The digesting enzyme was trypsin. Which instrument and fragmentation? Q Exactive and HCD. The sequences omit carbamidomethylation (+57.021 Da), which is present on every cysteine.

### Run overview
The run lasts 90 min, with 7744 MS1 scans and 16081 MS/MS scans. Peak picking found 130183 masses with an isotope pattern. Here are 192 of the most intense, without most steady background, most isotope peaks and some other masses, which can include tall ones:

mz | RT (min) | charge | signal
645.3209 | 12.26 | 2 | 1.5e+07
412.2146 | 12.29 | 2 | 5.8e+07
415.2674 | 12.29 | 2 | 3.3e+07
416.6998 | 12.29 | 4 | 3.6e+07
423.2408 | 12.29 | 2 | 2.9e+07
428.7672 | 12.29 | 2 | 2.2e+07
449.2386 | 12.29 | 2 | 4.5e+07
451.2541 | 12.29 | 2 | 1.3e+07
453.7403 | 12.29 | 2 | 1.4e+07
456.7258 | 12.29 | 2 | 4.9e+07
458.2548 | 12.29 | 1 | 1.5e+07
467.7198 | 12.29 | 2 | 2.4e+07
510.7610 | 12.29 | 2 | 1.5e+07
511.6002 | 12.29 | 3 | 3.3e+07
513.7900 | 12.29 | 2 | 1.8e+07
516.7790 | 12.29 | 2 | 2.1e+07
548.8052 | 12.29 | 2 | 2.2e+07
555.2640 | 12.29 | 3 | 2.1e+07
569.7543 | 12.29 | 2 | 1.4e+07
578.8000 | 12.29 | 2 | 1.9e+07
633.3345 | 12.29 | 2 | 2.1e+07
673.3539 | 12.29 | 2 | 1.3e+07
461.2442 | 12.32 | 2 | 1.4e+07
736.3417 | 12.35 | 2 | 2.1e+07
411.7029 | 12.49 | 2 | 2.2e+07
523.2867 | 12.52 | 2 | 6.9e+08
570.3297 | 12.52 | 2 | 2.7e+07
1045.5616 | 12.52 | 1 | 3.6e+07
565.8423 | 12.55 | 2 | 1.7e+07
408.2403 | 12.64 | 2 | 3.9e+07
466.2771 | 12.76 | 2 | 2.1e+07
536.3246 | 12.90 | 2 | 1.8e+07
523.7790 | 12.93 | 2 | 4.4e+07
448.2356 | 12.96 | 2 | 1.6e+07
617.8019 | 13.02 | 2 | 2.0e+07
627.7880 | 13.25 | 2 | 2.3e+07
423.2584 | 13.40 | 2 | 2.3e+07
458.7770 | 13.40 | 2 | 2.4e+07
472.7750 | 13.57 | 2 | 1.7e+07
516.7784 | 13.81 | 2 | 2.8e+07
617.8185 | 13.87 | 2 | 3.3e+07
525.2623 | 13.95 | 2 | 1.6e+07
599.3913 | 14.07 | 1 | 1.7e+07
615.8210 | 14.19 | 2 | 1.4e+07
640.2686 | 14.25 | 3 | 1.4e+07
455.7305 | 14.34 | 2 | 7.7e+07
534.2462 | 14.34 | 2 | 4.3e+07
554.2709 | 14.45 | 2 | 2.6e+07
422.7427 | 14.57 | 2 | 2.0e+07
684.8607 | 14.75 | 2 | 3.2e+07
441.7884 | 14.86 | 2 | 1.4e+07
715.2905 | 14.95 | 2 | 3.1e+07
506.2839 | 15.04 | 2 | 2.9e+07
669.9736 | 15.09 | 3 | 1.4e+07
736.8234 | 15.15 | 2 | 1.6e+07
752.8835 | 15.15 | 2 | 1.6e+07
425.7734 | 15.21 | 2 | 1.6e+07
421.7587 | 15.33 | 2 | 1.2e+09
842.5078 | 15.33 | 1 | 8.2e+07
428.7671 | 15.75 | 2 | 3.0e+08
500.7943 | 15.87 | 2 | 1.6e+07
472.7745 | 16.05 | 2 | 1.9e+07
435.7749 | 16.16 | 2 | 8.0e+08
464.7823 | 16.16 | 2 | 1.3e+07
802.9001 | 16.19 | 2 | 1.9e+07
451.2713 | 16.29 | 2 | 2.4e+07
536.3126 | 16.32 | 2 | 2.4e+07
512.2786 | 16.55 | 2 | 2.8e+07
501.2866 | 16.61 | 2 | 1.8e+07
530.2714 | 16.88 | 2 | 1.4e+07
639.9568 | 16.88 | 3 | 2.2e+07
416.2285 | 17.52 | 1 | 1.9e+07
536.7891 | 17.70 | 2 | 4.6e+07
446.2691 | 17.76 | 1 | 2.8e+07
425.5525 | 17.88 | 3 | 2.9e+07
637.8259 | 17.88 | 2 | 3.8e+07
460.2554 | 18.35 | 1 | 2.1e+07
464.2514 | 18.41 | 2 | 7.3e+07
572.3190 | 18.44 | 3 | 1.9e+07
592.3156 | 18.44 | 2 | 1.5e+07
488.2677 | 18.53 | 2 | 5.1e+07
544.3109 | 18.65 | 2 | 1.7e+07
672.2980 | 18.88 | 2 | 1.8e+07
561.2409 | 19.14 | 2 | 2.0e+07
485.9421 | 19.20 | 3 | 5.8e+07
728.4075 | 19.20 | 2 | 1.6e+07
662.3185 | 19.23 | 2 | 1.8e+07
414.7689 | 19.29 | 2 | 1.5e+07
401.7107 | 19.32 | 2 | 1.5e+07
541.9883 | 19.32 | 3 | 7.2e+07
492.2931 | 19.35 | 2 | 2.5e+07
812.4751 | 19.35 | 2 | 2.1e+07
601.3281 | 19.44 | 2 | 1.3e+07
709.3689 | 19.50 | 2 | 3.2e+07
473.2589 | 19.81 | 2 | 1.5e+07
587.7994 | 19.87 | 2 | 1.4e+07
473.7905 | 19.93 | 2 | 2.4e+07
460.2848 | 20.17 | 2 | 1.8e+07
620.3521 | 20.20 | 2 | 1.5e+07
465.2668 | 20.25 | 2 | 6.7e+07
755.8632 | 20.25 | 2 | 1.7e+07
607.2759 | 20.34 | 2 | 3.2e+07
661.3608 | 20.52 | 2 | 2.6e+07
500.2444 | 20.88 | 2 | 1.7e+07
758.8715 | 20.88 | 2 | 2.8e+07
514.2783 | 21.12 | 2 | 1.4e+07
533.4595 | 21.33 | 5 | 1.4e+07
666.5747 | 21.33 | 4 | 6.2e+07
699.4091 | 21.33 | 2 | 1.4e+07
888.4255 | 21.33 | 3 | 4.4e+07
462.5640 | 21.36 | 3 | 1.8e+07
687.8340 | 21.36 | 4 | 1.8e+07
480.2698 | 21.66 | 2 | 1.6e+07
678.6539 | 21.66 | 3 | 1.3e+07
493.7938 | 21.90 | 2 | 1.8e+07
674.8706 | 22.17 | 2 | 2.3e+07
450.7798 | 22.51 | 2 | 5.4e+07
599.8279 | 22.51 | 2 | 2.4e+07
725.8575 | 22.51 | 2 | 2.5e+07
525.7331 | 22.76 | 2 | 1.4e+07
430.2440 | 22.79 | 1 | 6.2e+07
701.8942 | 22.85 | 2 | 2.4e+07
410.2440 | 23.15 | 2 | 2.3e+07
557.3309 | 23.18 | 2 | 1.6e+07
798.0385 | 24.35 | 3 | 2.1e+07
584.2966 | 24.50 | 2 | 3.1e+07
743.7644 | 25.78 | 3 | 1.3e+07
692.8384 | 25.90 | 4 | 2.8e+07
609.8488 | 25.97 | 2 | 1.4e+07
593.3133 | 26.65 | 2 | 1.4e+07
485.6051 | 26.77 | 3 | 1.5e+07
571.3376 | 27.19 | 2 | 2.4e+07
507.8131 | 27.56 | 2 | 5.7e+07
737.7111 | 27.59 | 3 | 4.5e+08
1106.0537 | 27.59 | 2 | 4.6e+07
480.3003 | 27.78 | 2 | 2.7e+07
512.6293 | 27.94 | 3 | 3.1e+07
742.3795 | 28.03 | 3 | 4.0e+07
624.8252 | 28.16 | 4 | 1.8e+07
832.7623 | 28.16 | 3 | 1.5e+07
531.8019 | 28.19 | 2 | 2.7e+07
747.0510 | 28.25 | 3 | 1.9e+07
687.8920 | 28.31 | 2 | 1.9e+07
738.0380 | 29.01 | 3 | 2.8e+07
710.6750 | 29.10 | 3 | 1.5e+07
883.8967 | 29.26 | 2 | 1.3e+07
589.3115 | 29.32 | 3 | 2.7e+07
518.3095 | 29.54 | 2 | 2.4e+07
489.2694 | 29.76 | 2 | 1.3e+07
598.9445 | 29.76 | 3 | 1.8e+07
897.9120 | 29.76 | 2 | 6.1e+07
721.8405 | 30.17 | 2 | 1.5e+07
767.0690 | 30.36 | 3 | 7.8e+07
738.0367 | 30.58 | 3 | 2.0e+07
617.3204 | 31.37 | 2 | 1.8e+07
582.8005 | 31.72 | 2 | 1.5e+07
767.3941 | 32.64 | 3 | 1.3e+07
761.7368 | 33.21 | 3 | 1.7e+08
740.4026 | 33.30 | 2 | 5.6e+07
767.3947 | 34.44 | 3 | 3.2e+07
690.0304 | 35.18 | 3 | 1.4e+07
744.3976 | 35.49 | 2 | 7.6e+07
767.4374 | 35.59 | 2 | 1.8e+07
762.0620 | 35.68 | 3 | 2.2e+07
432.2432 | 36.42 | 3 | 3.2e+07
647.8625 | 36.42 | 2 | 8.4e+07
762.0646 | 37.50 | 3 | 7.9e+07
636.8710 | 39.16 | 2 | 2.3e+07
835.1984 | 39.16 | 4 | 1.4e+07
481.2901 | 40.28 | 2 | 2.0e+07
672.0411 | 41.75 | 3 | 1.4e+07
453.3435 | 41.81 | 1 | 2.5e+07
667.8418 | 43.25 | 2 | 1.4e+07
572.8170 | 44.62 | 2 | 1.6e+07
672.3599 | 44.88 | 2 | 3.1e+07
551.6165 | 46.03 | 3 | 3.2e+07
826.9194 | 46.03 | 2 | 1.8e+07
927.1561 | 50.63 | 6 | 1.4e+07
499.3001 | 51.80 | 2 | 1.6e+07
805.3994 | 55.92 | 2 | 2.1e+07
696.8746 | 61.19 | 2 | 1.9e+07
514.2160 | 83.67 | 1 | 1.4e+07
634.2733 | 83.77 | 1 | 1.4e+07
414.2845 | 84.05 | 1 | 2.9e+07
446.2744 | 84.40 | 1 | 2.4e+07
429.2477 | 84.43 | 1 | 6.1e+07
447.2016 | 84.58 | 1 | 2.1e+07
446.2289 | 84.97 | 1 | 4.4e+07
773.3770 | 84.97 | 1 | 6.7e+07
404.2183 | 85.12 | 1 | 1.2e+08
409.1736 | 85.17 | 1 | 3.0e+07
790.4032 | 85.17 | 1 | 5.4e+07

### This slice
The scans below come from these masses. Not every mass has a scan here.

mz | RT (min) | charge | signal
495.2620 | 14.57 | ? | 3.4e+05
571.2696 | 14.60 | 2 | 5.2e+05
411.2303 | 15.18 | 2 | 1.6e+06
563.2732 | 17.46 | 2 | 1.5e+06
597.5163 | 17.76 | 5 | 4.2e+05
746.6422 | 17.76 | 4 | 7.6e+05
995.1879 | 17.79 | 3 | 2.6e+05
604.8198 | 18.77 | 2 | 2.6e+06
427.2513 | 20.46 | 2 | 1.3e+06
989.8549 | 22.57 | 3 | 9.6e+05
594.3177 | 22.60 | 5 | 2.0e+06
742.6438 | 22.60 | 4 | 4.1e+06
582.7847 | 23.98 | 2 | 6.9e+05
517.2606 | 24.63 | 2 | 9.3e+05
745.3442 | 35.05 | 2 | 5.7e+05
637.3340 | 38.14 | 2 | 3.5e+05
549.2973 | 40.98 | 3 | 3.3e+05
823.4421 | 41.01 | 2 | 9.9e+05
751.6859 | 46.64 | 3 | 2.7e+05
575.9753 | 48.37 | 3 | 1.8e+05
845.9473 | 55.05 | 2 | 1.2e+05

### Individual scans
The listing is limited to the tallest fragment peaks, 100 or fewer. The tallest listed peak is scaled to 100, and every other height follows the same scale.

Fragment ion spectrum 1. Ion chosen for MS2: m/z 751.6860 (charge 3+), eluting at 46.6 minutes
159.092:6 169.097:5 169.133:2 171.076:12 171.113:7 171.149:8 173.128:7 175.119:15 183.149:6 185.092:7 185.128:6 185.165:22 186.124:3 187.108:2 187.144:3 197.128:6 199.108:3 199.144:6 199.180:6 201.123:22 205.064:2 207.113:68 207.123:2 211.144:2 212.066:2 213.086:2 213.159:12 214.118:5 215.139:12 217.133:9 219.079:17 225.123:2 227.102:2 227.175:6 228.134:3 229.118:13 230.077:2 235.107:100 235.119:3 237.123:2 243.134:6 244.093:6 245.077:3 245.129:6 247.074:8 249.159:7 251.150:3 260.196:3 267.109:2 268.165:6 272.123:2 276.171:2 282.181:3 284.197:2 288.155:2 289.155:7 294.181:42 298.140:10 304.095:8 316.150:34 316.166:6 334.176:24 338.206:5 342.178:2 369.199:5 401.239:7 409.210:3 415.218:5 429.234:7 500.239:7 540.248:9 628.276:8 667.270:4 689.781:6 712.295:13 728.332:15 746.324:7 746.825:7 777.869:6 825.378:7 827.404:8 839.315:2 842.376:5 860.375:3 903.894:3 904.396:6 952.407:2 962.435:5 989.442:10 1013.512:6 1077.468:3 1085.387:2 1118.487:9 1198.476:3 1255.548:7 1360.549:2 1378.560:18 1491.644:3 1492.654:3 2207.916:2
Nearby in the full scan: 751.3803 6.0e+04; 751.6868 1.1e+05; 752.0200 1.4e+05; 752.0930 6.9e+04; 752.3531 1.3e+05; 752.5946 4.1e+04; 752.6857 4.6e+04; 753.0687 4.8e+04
Fragment ions: [(207.113, "a2+"), (235.107, "b2+"), (276.171, "y2-H2O+"), (284.197, "internal AVL"), (294.181, "y2+"), (298.140, "internal LSD-H2O"), (304.095, "internal GDM"), (316.150, "internal LSD"), (316.166, "b3-H2O+"), (334.176, "b3+"), (409.210, "y3+"), (415.218, "internal VLSD"), (429.234, "internal LSDI"), (540.248, "y4+"), (689.781, "y12++"), (712.295, "y6+"), (746.324, "y13++"), (746.825, "y13++ isotope"), (825.378, "y7+"), (860.375, "y15++"), (903.894, "y16++"), (904.396, "y16++ isotope"), (962.435, "y8+"), (1077.468, "y9+"), (1360.549, "y12-H2O+"), (1378.560, "y12+"), (1491.644, "y13+"), (1492.654, "y13+ isotope")]
Interpretation: YAVLSDILGDEDHLGDMDFK
Est. probability: 0.99

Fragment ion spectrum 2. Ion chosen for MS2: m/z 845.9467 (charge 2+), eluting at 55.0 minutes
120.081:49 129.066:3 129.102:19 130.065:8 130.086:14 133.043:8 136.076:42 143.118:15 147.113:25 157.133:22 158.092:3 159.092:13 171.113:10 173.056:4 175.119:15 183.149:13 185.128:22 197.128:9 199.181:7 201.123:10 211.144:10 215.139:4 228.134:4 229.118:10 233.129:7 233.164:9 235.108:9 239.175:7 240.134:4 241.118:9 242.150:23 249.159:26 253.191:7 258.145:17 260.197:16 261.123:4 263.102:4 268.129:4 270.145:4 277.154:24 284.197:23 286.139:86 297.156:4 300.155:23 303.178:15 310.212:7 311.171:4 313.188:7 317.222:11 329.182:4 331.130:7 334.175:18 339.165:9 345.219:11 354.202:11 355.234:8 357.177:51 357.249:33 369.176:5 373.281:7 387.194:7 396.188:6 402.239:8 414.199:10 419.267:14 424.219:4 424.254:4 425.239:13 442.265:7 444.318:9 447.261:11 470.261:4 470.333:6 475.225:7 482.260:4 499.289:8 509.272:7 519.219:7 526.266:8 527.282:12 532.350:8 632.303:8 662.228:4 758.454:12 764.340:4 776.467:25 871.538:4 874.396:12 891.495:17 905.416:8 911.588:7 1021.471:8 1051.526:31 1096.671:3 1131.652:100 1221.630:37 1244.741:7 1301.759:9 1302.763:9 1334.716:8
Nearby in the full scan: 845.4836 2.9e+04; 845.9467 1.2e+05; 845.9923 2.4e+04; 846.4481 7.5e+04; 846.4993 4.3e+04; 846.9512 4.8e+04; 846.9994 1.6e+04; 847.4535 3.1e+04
Fragment ions: [(120.081, "imm. F"), (129.102, "y1-H2O+"), (130.086, "y1-NH3+"), (133.043, "imm. C(cam)"), (147.113, "y1+"), (173.056, "b2+"), (242.150, "internal GLA"), (258.145, "a3+"), (260.197, "y2+"), (268.129, "b3-H2O+"), (284.197, "internal LGI"), (286.139, "b3+"), (313.188, "internal QAL"), (329.182, "a4+"), (339.165, "b4-H2O+"), (355.234, "internal GLAL"), (357.177, "b4+"), (373.281, "y3+"), (442.265, "a5+"), (444.318, "y4+"), (470.261, "b5+"), (499.289, "a6+"), (509.272, "b6-H2O+"), (526.266, "y9++"), (527.282, "b6+"), (776.467, "y7+"), (891.495, "y8+"), (1051.526, "y9+"), (1221.630, "y11+"), (1334.716, "y12+")]
Interpretation: DGLALGICN[+0.9840]GFQALIK
Est. probability: 0.99

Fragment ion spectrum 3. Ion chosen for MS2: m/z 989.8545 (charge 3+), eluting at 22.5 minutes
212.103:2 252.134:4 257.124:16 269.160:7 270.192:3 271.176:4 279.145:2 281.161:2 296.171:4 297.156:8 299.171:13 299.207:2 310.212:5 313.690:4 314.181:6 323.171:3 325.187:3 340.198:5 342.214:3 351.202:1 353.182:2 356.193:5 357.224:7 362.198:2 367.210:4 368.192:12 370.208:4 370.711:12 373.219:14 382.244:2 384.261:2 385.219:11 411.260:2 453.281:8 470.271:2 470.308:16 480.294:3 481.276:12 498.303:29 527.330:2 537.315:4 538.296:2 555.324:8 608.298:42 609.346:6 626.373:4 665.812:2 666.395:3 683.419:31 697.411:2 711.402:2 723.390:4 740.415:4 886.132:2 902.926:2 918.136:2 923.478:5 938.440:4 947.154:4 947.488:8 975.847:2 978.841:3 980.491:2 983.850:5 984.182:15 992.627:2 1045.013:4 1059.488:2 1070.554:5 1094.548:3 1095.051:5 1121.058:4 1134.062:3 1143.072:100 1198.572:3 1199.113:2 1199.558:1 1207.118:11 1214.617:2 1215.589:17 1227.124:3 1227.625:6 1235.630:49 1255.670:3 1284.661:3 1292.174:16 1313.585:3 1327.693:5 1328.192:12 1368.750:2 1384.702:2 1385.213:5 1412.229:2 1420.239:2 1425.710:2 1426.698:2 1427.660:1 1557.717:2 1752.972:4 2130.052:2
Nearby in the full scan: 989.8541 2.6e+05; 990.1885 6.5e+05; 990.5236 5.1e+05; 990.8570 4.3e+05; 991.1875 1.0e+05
Fragment ions: [(212.103, "internal NP"), (257.124, "internal ANA"), (269.160, "b6-H2O++"), (296.171, "b3-H2O+"), (297.156, "b3-NH3+"), (299.171, "internal NAL"), (299.207, "internal LGK"), (310.212, "internal PVI"), (313.690, "y5++"), (314.181, "b3+"), (342.214, "b7++"), (356.193, "y3-NH3+"), (357.224, "a4+"), (362.198, "y6-NH3++"), (367.210, "b4-H2O+"), (368.192, "b4-NH3+"), (370.208, "internal ANAL"), (370.711, "y6++"), (373.219, "y3+"), (382.244, "internal GKPV"), (385.219, "b4+"), (411.260, "internal PVIT"), (470.308, "a5+"), (480.294, "b5-H2O+"), (481.276, "b5-NH3+"), (498.303, "b5+"), (527.330, "a6+"), (537.315, "b6-H2O+"), (538.296, "b6-NH3+"), (555.324, "b6+"), (608.298, "y10++"), (609.346, "y5-NH3+"), (626.373, "y5+"), (665.812, "y11++"), (666.395, "b7-NH3+"), (683.419, "b7+"), (697.411, "b14++"), (723.390, "y6-NH3+"), (740.415, "y6+"), (923.478, "y25+++"), (947.154, "y26+++"), (947.488, "y26+++ isotope"), (980.491, "y8-NH3+"), (983.850, "precursor-H2O+++"), (984.182, "precursor-NH3+++"), (992.627, "b10+"), (1045.013, "y18++"), (1094.548, "y19++"), (1095.051, "y19++ isotope"), (1134.062, "y20-H2O++"), (1143.072, "y20++"), (1198.572, "y10-NH3+"), (1207.118, "y21++"), (1215.589, "y10+"), (1227.124, "y22-NH3++"), (1227.625, "y22-NH3++ isotope"), (1235.630, "y22++"), (1292.174, "y23++"), (1313.585, "y11-NH3+"), (1327.693, "y24++"), (1328.192, "y24++ isotope"), (1384.702, "y25++"), (1385.213, "y25++ isotope"), (1420.239, "y26++"), (1557.717, "y13-NH3+"), (1752.972, "b17+")]
Interpretation: KANALGKPVITATQMLDSMQENPRPTR
Est. probability: 0.99

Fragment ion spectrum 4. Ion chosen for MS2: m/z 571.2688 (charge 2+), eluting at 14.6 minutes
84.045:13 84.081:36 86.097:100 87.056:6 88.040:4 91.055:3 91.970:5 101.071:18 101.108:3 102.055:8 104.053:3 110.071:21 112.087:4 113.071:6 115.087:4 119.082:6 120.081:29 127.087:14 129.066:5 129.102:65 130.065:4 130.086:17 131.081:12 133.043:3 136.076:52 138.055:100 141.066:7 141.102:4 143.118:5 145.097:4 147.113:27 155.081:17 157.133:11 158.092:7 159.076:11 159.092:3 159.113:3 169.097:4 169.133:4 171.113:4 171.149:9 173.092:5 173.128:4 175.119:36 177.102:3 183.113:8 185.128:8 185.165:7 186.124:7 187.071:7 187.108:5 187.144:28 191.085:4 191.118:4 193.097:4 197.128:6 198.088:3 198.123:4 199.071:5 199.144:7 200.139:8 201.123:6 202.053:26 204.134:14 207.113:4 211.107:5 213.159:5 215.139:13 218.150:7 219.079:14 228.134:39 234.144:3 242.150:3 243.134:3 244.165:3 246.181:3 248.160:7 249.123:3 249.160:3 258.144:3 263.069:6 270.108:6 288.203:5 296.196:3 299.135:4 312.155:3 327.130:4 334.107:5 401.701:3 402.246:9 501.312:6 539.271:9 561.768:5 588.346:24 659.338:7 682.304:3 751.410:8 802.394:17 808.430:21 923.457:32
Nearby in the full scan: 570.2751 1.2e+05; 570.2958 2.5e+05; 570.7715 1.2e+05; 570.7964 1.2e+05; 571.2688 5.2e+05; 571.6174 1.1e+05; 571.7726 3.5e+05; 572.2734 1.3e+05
Fragment ions: [(86.097, "imm. L/I"), (87.056, "imm. N"), (88.040, "imm. D"), (104.053, "imm. M"), (112.087, "imm. R-NH3"), (136.076, "imm. Y"), (155.081, "b2-CH4SO+"), (158.092, "y1-NH3+"), (175.119, "y1+"), (191.085, "a2+"), (219.079, "b2+"), (270.108, "b3-CH4SO+"), (288.203, "y2+"), (327.130, "b4-CH4SO+"), (334.107, "b3+"), (402.246, "y3+"), (501.312, "y4+"), (539.271, "precursor-CH4SO++"), (588.346, "y5+"), (751.410, "y6+"), (808.430, "y7+"), (923.457, "y8+")]
Interpretation: AM[+15.9949]DGYSVNIR
Est. probability: 0.99

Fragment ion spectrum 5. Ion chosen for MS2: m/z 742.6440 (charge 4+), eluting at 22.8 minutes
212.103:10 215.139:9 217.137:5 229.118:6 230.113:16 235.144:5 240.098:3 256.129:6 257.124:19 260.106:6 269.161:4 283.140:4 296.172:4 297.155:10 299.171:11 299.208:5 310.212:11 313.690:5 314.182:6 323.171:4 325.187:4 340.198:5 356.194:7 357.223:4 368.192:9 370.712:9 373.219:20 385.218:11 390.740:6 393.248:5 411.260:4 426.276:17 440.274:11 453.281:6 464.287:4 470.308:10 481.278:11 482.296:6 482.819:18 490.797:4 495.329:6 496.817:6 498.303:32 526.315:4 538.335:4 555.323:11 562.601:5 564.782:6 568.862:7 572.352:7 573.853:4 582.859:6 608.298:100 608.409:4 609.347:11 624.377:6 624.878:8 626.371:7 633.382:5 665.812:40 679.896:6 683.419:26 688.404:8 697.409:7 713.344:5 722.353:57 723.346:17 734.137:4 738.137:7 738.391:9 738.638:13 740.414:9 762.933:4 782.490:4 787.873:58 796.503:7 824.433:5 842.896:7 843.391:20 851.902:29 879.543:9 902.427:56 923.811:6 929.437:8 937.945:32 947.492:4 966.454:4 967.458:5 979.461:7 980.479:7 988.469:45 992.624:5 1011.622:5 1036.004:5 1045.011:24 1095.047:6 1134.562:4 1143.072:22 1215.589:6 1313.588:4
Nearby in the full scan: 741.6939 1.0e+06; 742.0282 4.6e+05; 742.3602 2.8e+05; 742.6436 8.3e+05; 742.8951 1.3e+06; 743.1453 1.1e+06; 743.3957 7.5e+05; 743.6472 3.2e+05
The same neutral mass as scan 3, in a different charge state and at about the same time. Recurring here: scan 3's y5++, y6+, y6++, y10+, y10++, y11++, y18++ and y20++.
Fragment ions: [(212.103, "internal NP"), (215.139, "internal IT"), (229.118, "internal LD"), (230.113, "internal TQ"), (257.124, "internal ANA"), (260.106, "internal QM"), (269.161, "b6-H2O++"), (296.172, "b3-H2O+"), (297.155, "b3-NH3+"), (299.171, "internal NAL"), (299.208, "internal LGK"), (310.212, "internal PVI"), (313.690, "y5++"), (314.182, "b3+"), (356.194, "y3-NH3+"), (357.223, "a4+"), (368.192, "b4-NH3+"), (370.712, "y6++"), (373.219, "y3+"), (385.218, "b4+"), (390.740, "b8++"), (411.260, "internal PVIT"), (440.274, "b9++"), (470.308, "a5+"), (481.278, "b5-NH3+"), (482.296, "internal PVITA"), (496.817, "b10++"), (498.303, "b5+"), (538.335, "b11-H2O++"), (555.323, "b6+"), (564.782, "y9++"), (573.853, "b12-H2O++"), (582.859, "b12++"), (608.298, "y10++"), (609.347, "y5-NH3+"), (624.377, "b13-H2O++"), (624.878, "b13-H2O++ isotope"), (626.371, "y5+"), (633.382, "b13++"), (665.812, "y11++"), (683.419, "b7+"), (688.404, "b14-H2O++"), (697.409, "b14++"), (713.344, "y12-H2O++"), (722.353, "y12++"), (738.137, "precursor-H2O++++"), (738.391, "precursor-NH3++++"), (738.638, "precursor-NH3++++ isotope"), (740.414, "y6+"), (762.933, "b15++"), (787.873, "y13++"), (842.896, "y14-H2O++"), (843.391, "y14-NH3++"), (851.902, "y14++"), (879.543, "b9+"), (902.427, "y15++"), (929.437, "y16-NH3++"), (937.945, "y16++"), (979.461, "y17-H2O++"), (988.469, "y17++"), (992.624, "b10+"), (1036.004, "y18-H2O++"), (1045.011, "y18++"), (1134.562, "y20-NH3++"), (1143.072, "y20++"), (1215.589, "y10+"), (1313.588, "y11-NH3+")]
Interpretation: KANALGKPVITATQMLDSMQENPRPTR
Est. probability: 0.99

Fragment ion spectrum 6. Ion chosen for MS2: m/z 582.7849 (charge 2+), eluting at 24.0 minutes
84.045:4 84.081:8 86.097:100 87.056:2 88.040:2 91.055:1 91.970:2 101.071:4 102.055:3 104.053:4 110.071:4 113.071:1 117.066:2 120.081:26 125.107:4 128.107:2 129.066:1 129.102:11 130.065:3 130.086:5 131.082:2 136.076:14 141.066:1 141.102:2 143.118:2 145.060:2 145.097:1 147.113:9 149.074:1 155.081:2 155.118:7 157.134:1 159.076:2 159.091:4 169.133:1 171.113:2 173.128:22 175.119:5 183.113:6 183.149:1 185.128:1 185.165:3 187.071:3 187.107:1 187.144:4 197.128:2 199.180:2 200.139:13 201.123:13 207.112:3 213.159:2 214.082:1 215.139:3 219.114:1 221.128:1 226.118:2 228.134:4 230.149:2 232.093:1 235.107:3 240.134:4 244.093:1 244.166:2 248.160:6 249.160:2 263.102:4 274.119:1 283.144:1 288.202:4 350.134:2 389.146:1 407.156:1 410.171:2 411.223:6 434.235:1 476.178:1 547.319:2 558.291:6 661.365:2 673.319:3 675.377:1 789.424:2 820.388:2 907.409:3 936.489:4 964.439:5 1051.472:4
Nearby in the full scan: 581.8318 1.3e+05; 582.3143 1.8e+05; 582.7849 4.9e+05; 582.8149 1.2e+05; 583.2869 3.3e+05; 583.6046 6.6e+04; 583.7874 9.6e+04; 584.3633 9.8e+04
Fragment ions: [(84.081, "imm. K-NH3"), (86.097, "imm. L/I"), (88.040, "imm. D"), (117.066, "internal SG-CO"), (120.081, "imm. F"), (129.102, "y1-H2O+"), (130.086, "y1-NH3+"), (136.076, "imm. Y"), (145.060, "internal SG"), (147.113, "y1+"), (173.128, "a2+"), (183.113, "b2-H2O+"), (201.123, "b2+"), (207.112, "internal SF-CO"), (214.082, "internal SGS-H2O"), (230.149, "a3+"), (232.093, "internal SGS"), (235.107, "internal SF"), (240.134, "b3-H2O+"), (248.160, "y2+"), (263.102, "internal FD"), (350.134, "internal SFD"), (407.156, "internal GSFD"), (410.171, "internal FDF"), (411.223, "y3+"), (558.291, "y4+"), (673.319, "y5+"), (820.388, "y6+"), (964.439, "y8+"), (1051.472, "y9+")]
Interpretation: LSGSFDFYTK
Est. probability: 0.99
Likely interfering peptide: NIFNQLATSR/2 at m/z 582.31, with y1+ 175.119, b2+ 228.134, y4+ 434.235, y5+ 547.319, y6+ 675.377, y7+ 789.424, y8+ 936.489

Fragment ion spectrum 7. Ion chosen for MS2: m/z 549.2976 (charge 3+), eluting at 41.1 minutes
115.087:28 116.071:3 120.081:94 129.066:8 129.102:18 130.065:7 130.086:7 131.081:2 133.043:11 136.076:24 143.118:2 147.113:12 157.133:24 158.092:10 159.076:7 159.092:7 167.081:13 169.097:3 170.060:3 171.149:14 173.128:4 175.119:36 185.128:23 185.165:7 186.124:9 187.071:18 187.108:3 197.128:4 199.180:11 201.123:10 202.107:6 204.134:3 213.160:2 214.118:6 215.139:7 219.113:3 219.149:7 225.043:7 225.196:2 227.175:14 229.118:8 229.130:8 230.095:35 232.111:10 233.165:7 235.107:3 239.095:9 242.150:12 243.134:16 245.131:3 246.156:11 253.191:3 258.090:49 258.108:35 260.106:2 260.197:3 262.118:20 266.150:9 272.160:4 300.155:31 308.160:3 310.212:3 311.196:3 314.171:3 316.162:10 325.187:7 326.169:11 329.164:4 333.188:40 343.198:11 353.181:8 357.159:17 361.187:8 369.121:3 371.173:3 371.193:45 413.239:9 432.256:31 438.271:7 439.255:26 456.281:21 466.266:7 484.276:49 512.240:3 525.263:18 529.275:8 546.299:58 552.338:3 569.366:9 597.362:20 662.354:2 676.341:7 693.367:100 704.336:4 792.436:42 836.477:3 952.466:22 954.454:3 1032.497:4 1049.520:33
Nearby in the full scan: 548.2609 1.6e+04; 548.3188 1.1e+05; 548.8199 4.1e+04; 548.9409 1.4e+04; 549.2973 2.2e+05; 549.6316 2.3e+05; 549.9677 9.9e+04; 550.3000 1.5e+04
Fragment ions: [(120.081, "imm. F"), (129.066, "internal AG"), (131.081, "internal SA-CO"), (133.043, "imm. C(cam)"), (157.133, "a2+"), (158.092, "y1-NH3+"), (159.076, "internal SA"), (169.097, "internal VS-H2O"), (175.119, "y1+"), (185.128, "b2+"), (186.124, "internal NV-CO"), (187.071, "internal GE"), (187.108, "internal VS"), (199.180, "internal LL-CO"), (214.118, "internal NV"), (215.139, "internal EL-CO"), (227.175, "internal LL"), (229.130, "y2-NH3+"), (230.095, "internal PC-CO"), (232.111, "internal CV-CO"), (242.150, "b3+"), (243.134, "internal EL"), (246.156, "y2+"), (258.090, "internal PC"), (258.108, "internal AGE"), (260.106, "internal CV"), (262.118, "internal FN"), (300.155, "internal GEL"), (316.162, "y3-NH3+"), (333.188, "y3+"), (343.198, "a4+"), (353.181, "b4-H2O+"), (357.159, "internal PCV"), (361.187, "internal VFN"), (371.173, "internal LPC"), (371.193, "b4+"), (413.239, "internal GELL"), (432.256, "y4+"), (456.281, "a5+"), (466.266, "b5-H2O+"), (484.276, "b5+"), (525.263, "y9++"), (529.275, "y5-NH3+"), (546.299, "y5+"), (569.366, "a6+"), (597.362, "b6+"), (676.341, "y6-NH3+"), (693.367, "y6+"), (792.436, "y7+"), (952.466, "y8+"), (1032.497, "y9-NH3+"), (1049.520, "y9+")]
Interpretation: IAGELLPCVFNVSAR
Est. probability: 0.99

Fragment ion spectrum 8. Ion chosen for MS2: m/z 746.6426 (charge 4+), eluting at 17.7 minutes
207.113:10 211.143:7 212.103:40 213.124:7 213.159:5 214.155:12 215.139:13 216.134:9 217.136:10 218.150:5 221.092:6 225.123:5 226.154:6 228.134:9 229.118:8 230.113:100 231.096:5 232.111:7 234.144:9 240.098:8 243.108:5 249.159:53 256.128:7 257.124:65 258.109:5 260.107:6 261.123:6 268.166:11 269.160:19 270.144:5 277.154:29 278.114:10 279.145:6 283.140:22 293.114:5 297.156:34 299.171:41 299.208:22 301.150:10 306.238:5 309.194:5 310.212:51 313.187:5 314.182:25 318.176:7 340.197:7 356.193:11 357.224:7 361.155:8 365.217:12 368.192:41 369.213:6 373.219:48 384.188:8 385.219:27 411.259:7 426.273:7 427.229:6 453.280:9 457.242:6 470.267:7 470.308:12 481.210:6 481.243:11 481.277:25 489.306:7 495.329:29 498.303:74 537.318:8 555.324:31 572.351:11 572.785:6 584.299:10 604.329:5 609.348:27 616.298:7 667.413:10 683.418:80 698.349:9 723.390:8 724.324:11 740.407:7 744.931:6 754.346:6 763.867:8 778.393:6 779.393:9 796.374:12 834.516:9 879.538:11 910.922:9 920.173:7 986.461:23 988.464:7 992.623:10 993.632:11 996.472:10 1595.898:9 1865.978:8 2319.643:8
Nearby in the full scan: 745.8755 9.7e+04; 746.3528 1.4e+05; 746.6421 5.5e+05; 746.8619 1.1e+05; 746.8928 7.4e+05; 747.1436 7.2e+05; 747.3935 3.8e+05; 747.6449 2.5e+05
Relative to scan 5, the neutral mass is about 15.99 Da heavier. Recurring here: scan 5's b3+, b4+, b5+, b6+, b7+, b9+, b10+ and y3+. Moved by the same mass, divided by the ion's charge: scan 5's y9++ to 572.785, y10++ to 616.298, y17++ to 996.472.
Fragment ions: [(257.124, "internal ANA"), (269.160, "b6-H2O++"), (283.140, "internal ATQ-H2O"), (297.156, "b3-NH3+"), (299.171, "internal NAL"), (299.208, "internal LGK"), (301.150, "internal ATQ"), (310.212, "internal PVI"), (314.182, "b3+"), (356.193, "y3-NH3+"), (357.224, "a4+"), (361.155, "internal TQM"), (368.192, "b4-NH3+"), (373.219, "y3+"), (385.219, "b4+"), (411.259, "internal PVIT"), (470.308, "a5+"), (481.277, "b5-NH3+"), (498.303, "b5+"), (537.318, "b6-H2O+"), (555.324, "b6+"), (572.785, "y9++"), (584.299, "y10-CH4SO++"), (609.348, "y5-NH3+"), (616.298, "y10++"), (683.418, "b7+"), (723.390, "y6-NH3+"), (879.538, "b9+"), (992.623, "b10+"), (993.632, "b10+ isotope"), (996.472, "y17++")]
Interpretation: KANALGKPVITATQMLDSM[+15.9949]QENPRPTR
Est. probability: 0.85

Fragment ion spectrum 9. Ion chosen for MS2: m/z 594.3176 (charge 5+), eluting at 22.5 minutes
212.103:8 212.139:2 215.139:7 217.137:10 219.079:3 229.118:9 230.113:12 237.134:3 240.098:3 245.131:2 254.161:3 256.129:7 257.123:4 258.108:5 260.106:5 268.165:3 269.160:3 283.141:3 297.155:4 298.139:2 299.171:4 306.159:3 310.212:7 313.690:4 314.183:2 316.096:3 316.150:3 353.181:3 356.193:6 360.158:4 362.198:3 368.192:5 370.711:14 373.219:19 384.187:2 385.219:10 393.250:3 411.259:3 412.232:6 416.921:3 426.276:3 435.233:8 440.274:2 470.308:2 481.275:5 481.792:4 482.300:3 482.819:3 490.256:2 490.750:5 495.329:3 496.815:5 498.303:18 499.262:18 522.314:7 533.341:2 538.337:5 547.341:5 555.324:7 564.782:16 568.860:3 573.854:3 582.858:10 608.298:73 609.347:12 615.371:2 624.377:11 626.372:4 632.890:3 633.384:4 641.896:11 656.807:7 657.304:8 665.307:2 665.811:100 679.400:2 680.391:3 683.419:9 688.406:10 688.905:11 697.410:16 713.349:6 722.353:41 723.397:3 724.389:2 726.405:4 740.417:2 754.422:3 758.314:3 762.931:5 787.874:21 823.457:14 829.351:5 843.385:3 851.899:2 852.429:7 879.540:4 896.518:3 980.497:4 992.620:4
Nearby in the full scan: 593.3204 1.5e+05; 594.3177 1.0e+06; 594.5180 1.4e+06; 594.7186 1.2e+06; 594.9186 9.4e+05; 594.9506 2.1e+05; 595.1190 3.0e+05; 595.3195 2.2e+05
Same neutral mass as scan 5, at another charge and at about the same time. Recurring here: scan 5's y6+, y6++, y9++, y10++, y11++, y12++, y13++ and y14++.
Fragment ions: [(212.103, "internal NP"), (215.139, "internal IT"), (217.137, "internal ML-CO"), (219.079, "internal SM"), (229.118, "internal LD"), (230.113, "internal TQ"), (240.098, "internal QE-H2O"), (245.131, "internal ML"), (254.161, "internal PR"), (257.123, "internal ANA"), (258.108, "internal QE"), (260.106, "internal QM"), (269.160, "b6-H2O++"), (297.155, "b3-NH3+"), (298.139, "internal LDS-H2O"), (299.171, "internal NAL"), (310.212, "internal PVI"), (313.690, "y5++"), (314.183, "b3+"), (316.150, "internal LDS"), (356.193, "y3-NH3+"), (360.158, "internal MLD"), (362.198, "y6-NH3++"), (368.192, "b4-NH3+"), (370.711, "y6++"), (373.219, "y3+"), (385.219, "b4+"), (411.259, "internal PVIT"), (435.233, "y7++"), (440.274, "b9++"), (470.308, "a5+"), (481.275, "b5-NH3+"), (482.300, "internal PVITA"), (490.256, "y8-H2O++"), (490.750, "y8-NH3++"), (496.815, "b10++"), (498.303, "b5+"), (499.262, "y8++"), (538.337, "b11-H2O++"), (547.341, "b11++"), (555.324, "b6+"), (564.782, "y9++"), (573.854, "b12-H2O++"), (582.858, "b12++"), (608.298, "y10++"), (609.347, "y5-NH3+"), (624.377, "b13-H2O++"), (626.372, "y5+"), (633.384, "b13++"), (656.807, "y11-H2O++"), (657.304, "y11-NH3++"), (665.811, "y11++"), (683.419, "b7+"), (688.406, "b14-H2O++"), (688.905, "b14-NH3++"), (697.410, "b14++"), (713.349, "y12-H2O++"), (722.353, "y12++"), (740.417, "y6+"), (754.422, "b15-NH3++"), (762.931, "b15++"), (787.874, "y13++"), (843.385, "y14-NH3++"), (851.899, "y14++"), (852.429, "y7-NH3+"), (879.540, "b9+"), (980.497, "y8-NH3+"), (992.620, "b10+")]
Interpretation: KANALGKPVITATQMLDSMQENPRPTR
Est. probability: 0.99

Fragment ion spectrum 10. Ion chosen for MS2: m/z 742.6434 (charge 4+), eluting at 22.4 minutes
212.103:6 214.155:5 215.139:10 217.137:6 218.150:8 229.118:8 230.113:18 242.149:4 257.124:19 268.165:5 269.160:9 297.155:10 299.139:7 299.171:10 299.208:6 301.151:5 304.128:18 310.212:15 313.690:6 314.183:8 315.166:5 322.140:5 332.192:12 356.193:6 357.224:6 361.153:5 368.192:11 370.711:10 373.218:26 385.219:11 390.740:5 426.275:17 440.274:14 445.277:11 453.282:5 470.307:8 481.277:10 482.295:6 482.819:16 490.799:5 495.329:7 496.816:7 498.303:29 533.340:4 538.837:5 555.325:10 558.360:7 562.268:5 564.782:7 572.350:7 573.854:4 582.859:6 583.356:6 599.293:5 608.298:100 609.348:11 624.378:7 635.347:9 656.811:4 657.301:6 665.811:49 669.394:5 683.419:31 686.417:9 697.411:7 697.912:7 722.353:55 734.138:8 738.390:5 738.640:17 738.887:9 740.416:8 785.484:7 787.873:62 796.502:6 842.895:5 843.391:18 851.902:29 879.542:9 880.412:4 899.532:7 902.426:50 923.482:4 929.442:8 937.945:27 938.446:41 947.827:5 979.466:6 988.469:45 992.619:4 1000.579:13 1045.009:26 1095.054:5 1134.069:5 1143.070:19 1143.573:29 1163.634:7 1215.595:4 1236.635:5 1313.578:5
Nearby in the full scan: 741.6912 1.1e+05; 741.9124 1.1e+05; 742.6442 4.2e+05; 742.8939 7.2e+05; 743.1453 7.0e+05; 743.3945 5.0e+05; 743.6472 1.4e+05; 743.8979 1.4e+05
The same precursor as scan 5 and at about the same time. Shared peaks include scan 5's y12++, y13++, y14++, y15++, y16++, y17++, y18++ and y20++.
Fragment ions: [(212.103, "internal NP"), (215.139, "internal IT"), (229.118, "internal LD"), (230.113, "internal TQ"), (242.149, "internal ALG"), (257.124, "internal ANA"), (269.160, "b6-H2O++"), (297.155, "b3-NH3+"), (299.171, "internal NAL"), (299.208, "internal LGK"), (301.151, "internal ATQ"), (310.212, "internal PVI"), (313.690, "y5++"), (314.183, "b3+"), (356.193, "y3-NH3+"), (357.224, "a4+"), (361.153, "internal TQM"), (368.192, "b4-NH3+"), (370.711, "y6++"), (373.218, "y3+"), (385.219, "b4+"), (390.740, "b8++"), (440.274, "b9++"), (470.307, "a5+"), (481.277, "b5-NH3+"), (482.295, "internal PVITA"), (496.816, "b10++"), (498.303, "b5+"), (555.325, "b6+"), (564.782, "y9++"), (573.854, "b12-H2O++"), (582.859, "b12++"), (583.356, "b12++ isotope"), (599.293, "y10-H2O++"), (608.298, "y10++"), (609.348, "y5-NH3+"), (624.378, "b13-H2O++"), (656.811, "y11-H2O++"), (657.301, "y11-NH3++"), (665.811, "y11++"), (683.419, "b7+"), (697.411, "b14++"), (697.912, "b14++ isotope"), (722.353, "y12++"), (738.390, "precursor-NH3++++"), (738.640, "precursor-NH3++++ isotope"), (738.887, "precursor-NH3++++ 2nd isotope"), (740.416, "y6+"), (787.873, "y13++"), (842.895, "y14-H2O++"), (843.391, "y14-NH3++"), (851.902, "y14++"), (879.542, "b9+"), (902.426, "y15++"), (923.482, "y25+++"), (937.945, "y16++"), (938.446, "y16++ isotope"), (979.466, "y17-H2O++"), (988.469, "y17++"), (992.619, "b10+"), (1045.009, "y18++"), (1134.069, "y20-H2O++"), (1143.070, "y20++"), (1143.573, "y20++ isotope"), (1215.595, "y10+"), (1313.578, "y11-NH3+")]
Interpretation: KANALGKPVITATQMLDSMQENPRPTR
Est. probability: 0.99

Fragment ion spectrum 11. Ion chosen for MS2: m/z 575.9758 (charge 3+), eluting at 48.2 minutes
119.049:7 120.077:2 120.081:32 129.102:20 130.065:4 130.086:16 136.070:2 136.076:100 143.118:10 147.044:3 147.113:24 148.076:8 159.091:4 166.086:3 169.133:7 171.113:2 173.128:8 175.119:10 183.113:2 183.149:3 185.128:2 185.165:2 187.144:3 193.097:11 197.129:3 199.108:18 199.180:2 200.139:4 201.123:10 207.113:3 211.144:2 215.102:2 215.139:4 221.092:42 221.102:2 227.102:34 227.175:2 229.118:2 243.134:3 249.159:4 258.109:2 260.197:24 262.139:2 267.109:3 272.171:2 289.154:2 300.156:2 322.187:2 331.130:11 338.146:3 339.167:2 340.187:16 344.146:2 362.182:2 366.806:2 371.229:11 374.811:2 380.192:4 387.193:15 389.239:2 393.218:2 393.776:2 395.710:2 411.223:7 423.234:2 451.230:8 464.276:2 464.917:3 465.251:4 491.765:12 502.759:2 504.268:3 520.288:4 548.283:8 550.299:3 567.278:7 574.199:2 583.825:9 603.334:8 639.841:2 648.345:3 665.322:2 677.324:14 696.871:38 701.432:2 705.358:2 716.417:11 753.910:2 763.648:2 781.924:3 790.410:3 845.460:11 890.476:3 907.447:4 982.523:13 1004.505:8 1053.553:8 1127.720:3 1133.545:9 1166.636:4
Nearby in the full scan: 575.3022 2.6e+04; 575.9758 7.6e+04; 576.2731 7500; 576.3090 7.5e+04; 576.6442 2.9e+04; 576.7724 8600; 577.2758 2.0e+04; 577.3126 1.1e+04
Fragment ions: [(129.102, "y1-H2O+"), (130.086, "y1-NH3+"), (136.076, "imm. Y"), (143.118, "internal GL-CO"), (147.113, "y1+"), (171.113, "internal GL"), (183.149, "internal LP-CO"), (185.128, "internal LA"), (193.097, "a2+"), (199.108, "internal PE-CO"), (211.144, "internal LP"), (215.102, "internal VD"), (215.139, "internal EL-CO"), (221.092, "b2+"), (227.102, "internal PE"), (243.134, "internal EL"), (260.197, "y2+"), (267.109, "internal HE"), (322.187, "internal LAH"), (338.146, "internal AHE"), (340.187, "internal LPE"), (344.146, "internal VDE"), (362.182, "internal HEI-H2O"), (371.229, "y3-H2O+"), (380.192, "internal HEI"), (389.239, "y3+"), (411.223, "internal PELA"), (423.234, "y7++"), (451.230, "internal ELAH"), (464.917, "y12+++"), (465.251, "y12+++ isotope"), (491.765, "y8++"), (504.268, "y4+"), (548.283, "internal PELAH"), (583.825, "y10++"), (603.334, "y5+"), (648.345, "y11++"), (677.324, "internal PELAHE"), (696.871, "y12++"), (716.417, "y6+"), (781.924, "y14++"), (790.410, "b14++"), (845.460, "y7+"), (982.523, "y8+"), (1053.553, "y9+"), (1166.636, "y10+")]
Interpretation: YGLPELAHEIVDELK
Est. probability: 0.99

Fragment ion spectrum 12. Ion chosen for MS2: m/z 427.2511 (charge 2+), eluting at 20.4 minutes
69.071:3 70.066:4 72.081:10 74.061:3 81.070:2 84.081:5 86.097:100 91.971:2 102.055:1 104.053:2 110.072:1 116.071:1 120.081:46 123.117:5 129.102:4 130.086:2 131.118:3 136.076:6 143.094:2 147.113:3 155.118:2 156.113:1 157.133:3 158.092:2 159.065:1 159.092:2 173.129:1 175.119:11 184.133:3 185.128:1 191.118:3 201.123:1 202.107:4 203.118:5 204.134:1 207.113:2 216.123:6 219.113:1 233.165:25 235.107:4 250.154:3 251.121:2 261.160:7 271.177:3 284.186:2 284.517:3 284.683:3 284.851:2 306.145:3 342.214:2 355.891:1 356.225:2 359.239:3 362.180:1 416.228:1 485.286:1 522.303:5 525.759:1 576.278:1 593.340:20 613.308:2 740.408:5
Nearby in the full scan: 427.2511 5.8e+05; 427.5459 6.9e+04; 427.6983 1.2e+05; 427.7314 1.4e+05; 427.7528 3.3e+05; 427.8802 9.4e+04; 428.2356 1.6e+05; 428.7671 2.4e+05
Fragment ions: [(86.097, "imm. L/I"), (120.081, "imm. F"), (136.076, "imm. Y"), (157.133, "internal AI-CO"), (158.092, "y1-NH3+"), (175.119, "y1+"), (185.128, "internal AI"), (191.118, "internal FA-CO"), (207.113, "internal AY-CO"), (219.113, "internal FA"), (233.165, "a2+"), (235.107, "internal AY"), (261.160, "b2+"), (271.177, "y2-NH3+"), (306.145, "internal AYA"), (342.214, "y3-NH3+"), (359.239, "y3+"), (522.303, "y4+"), (593.340, "y5+"), (740.408, "y6+")]
Interpretation: IFAYAIR
Est. probability: 0.95

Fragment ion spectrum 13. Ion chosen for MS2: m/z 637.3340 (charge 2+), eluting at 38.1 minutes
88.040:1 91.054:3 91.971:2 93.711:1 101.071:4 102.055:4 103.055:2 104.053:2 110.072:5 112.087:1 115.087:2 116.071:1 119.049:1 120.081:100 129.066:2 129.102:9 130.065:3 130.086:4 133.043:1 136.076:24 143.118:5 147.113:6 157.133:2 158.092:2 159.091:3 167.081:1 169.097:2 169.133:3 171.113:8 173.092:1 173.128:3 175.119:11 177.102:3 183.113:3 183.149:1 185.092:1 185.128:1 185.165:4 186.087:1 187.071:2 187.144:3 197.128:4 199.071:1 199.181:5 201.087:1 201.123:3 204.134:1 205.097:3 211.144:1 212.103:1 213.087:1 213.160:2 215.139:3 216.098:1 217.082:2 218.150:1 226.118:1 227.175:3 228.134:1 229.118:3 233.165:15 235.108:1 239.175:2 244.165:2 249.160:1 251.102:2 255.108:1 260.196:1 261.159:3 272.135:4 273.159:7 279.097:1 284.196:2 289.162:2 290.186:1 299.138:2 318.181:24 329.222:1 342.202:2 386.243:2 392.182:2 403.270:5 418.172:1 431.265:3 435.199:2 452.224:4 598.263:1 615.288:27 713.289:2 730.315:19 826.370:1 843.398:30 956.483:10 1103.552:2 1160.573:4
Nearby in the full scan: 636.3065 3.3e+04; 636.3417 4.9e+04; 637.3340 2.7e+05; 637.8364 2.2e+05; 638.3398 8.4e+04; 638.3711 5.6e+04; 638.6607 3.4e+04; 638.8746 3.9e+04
Fragment ions: [(88.040, "imm. D"), (112.087, "imm. R-NH3"), (120.081, "imm. F"), (136.076, "imm. Y"), (143.118, "a2+"), (158.092, "y1-NH3+"), (171.113, "b2+"), (175.119, "y1+"), (177.102, "internal GF-CO"), (199.181, "internal IL-CO"), (201.123, "internal LD-CO"), (205.097, "internal GF"), (227.175, "internal IL"), (229.118, "internal LD"), (233.165, "internal FI-CO"), (251.102, "internal DY-CO"), (261.159, "internal FI"), (272.135, "y2-NH3+"), (279.097, "internal DY"), (289.162, "y2+"), (290.186, "a3+"), (318.181, "b3+"), (342.202, "internal ILD"), (392.182, "internal LDY"), (403.270, "a4+"), (431.265, "b4+"), (435.199, "y3-NH3+"), (452.224, "y3+"), (598.263, "y4-NH3+"), (615.288, "y4+"), (713.289, "y5-NH3+"), (730.315, "y5+"), (826.370, "y6-NH3+"), (843.398, "y6+"), (956.483, "y7+"), (1103.552, "y8+"), (1160.573, "y9+")]
Interpretation: LGFILDYYNR
Est. probability: 0.99

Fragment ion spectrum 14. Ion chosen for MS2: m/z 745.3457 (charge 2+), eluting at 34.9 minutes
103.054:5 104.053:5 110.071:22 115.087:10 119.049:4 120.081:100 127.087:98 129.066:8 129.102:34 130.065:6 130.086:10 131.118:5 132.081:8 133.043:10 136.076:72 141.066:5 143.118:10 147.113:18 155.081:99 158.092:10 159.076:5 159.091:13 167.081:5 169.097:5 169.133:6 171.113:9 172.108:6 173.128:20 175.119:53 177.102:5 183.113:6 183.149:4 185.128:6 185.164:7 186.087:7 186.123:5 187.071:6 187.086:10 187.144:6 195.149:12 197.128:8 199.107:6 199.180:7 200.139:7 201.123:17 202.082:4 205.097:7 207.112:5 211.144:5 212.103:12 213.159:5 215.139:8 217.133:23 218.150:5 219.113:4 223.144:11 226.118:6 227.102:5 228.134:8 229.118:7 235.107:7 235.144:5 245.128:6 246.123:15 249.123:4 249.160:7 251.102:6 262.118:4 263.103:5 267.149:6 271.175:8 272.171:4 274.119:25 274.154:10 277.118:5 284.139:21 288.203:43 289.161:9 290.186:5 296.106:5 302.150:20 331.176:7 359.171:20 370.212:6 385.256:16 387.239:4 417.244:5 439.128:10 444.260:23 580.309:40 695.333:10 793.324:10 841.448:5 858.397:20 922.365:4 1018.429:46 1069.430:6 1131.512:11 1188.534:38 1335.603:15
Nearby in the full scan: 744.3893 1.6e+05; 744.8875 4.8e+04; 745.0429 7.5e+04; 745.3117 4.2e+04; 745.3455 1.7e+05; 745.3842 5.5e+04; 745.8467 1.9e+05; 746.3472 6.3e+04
Fragment ions: [(120.081, "imm. F"), (127.087, "a2+"), (133.043, "imm. C(cam)"), (136.076, "imm. Y"), (143.118, "internal GL-CO"), (155.081, "b2+"), (158.092, "y1-NH3+"), (171.113, "internal GL"), (175.119, "y1+"), (177.102, "internal FG-CO"), (205.097, "internal FG"), (217.133, "internal PF-CO"), (245.128, "internal PF"), (271.175, "y2-NH3+"), (274.154, "a3+"), (284.139, "b3-H2O+"), (288.203, "y2+"), (302.150, "b3+"), (331.176, "a4+"), (359.171, "b4+"), (417.244, "y3+"), (439.128, "internal CYD"), (580.309, "y4+"), (695.333, "y5+"), (858.397, "y6+"), (1018.429, "y7+"), (1131.512, "y8+"), (1188.534, "y9+"), (1335.603, "y10+")]
Interpretation: GPFGLCYDYEIR
Est. probability: 0.99

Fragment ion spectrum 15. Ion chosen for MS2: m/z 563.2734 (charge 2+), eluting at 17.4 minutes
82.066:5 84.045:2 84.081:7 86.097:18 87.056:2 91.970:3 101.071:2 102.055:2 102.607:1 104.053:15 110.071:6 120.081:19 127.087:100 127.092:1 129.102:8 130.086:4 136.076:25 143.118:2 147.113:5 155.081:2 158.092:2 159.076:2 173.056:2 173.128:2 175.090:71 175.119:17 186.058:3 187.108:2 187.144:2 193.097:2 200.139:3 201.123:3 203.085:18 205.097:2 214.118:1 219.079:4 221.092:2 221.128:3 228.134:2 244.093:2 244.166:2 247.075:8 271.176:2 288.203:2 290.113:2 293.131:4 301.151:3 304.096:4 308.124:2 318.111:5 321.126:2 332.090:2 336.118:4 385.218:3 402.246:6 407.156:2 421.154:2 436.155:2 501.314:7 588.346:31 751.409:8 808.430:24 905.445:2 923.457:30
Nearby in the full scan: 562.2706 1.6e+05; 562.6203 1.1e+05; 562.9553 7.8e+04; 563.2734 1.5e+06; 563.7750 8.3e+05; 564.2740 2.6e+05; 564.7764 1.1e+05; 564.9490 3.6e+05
Against scan 4, this peptide measures about 15.99 Da lighter. Recurring here: scan 4's y1+, y2+, y3+, y4+, y5+, y6+, y7+ and y8+. Shifted by that mass: scan 4's b2+ to 203.085, b3+ to 318.111.
Fragment ions: [(86.097, "imm. L/I"), (87.056, "imm. N"), (104.053, "imm. M"), (136.076, "imm. Y"), (158.092, "y1-NH3+"), (173.056, "internal DG"), (175.090, "a2+"), (175.119, "y1+"), (187.108, "internal SV"), (193.097, "internal GY-CO"), (200.139, "internal NI-CO"), (203.085, "b2+"), (214.118, "internal VN"), (219.079, "internal MD-CO"), (221.092, "internal GY"), (228.134, "internal NI"), (247.075, "internal MD"), (271.176, "y2-NH3+"), (288.203, "y2+"), (290.113, "a3+"), (301.151, "internal SVN"), (304.096, "internal MDG"), (308.124, "internal GYS"), (318.111, "b3+"), (336.118, "internal DGY"), (385.218, "y3-NH3+"), (402.246, "y3+"), (501.314, "y4+"), (588.346, "y5+"), (751.409, "y6+"), (808.430, "y7+"), (905.445, "y8-H2O+"), (923.457, "y8+")]
Interpretation: AMDGYSVNIR
Est. probability: 0.99

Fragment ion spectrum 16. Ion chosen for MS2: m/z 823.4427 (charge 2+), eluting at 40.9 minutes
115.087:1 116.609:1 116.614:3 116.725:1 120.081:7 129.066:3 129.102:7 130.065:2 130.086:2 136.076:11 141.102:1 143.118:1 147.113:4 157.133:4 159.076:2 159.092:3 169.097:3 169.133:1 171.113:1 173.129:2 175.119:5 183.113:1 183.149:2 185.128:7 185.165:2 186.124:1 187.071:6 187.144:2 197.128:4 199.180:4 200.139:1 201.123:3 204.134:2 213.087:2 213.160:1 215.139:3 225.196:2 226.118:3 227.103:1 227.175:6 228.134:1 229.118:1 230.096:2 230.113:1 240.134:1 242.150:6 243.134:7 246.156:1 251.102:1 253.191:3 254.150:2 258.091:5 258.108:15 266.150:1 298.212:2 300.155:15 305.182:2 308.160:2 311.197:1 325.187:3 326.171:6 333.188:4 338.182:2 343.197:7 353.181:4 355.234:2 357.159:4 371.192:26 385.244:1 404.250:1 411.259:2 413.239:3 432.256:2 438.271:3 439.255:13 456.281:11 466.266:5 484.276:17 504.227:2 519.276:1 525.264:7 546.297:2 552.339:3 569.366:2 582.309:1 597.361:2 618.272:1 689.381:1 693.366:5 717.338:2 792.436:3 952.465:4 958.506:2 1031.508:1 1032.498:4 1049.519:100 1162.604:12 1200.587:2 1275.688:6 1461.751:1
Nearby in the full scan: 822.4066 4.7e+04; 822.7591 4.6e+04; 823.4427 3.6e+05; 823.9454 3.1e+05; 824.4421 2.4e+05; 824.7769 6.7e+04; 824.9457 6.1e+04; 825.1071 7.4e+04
The same neutral mass as scan 7, in a different charge state and at about the same time. The peaks in common include scan 7's y3+, y4+, y5+, y6+, y7+, y8+, y9+ and y9++.
Fragment ions: [(120.081, "imm. F"), (129.066, "internal AG"), (157.133, "a2+"), (159.076, "internal SA"), (175.119, "y1+"), (185.128, "b2+"), (187.071, "internal GE"), (199.180, "internal LL-CO"), (215.139, "internal EL-CO"), (227.175, "internal LL"), (230.096, "internal PC-CO"), (242.150, "b3+"), (243.134, "internal EL"), (246.156, "y2+"), (258.091, "internal PC"), (258.108, "internal AGE"), (300.155, "internal GEL"), (333.188, "y3+"), (343.197, "a4+"), (353.181, "b4-H2O+"), (357.159, "internal PCV"), (371.192, "b4+"), (413.239, "internal GELL"), (432.256, "y4+"), (456.281, "a5+"), (466.266, "b5-H2O+"), (484.276, "b5+"), (504.227, "internal PCVF"), (525.264, "y9++"), (546.297, "y5+"), (569.366, "a6+"), (597.361, "b6+"), (618.272, "internal PCVFN"), (693.366, "y6+"), (717.338, "internal PCVFNV"), (792.436, "y7+"), (952.465, "y8+"), (1031.508, "y9-H2O+"), (1032.498, "y9-NH3+"), (1049.519, "y9+"), (1162.604, "y10+"), (1275.688, "y11+"), (1461.751, "y13+")]
Interpretation: IAGELLPCVFNVSAR
Est. probability: 0.99

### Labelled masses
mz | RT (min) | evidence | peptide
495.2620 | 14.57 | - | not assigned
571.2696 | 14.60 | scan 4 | AM[+15.9949]DGYSVNIR
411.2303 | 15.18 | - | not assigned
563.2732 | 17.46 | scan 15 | AMDGYSVNIR
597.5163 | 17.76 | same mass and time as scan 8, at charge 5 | KANALGKPVITATQMLDSM[+15.9949]QENPRPTR
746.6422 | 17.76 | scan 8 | KANALGKPVITATQMLDSM[+15.9949]QENPRPTR
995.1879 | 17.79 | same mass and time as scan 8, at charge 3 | KANALGKPVITATQMLDSM[+15.9949]QENPRPTR
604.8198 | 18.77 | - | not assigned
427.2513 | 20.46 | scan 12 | IFAYAIR
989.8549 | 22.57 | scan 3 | KANALGKPVITATQMLDSMQENPRPTR
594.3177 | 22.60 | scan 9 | KANALGKPVITATQMLDSMQENPRPTR
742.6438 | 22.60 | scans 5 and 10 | KANALGKPVITATQMLDSMQENPRPTR
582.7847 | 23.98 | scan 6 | LSGSFDFYTK
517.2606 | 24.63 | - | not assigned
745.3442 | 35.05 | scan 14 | GPFGLCYDYEIR
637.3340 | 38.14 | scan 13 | LGFILDYYNR
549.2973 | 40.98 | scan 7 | IAGELLPCVFNVSAR
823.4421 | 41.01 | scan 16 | IAGELLPCVFNVSAR
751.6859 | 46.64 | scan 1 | YAVLSDILGDEDHLGDMDFK
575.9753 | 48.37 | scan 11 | YGLPELAHEIVDELK
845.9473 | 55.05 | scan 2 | DGLALGICN[+0.9840]GFQALIK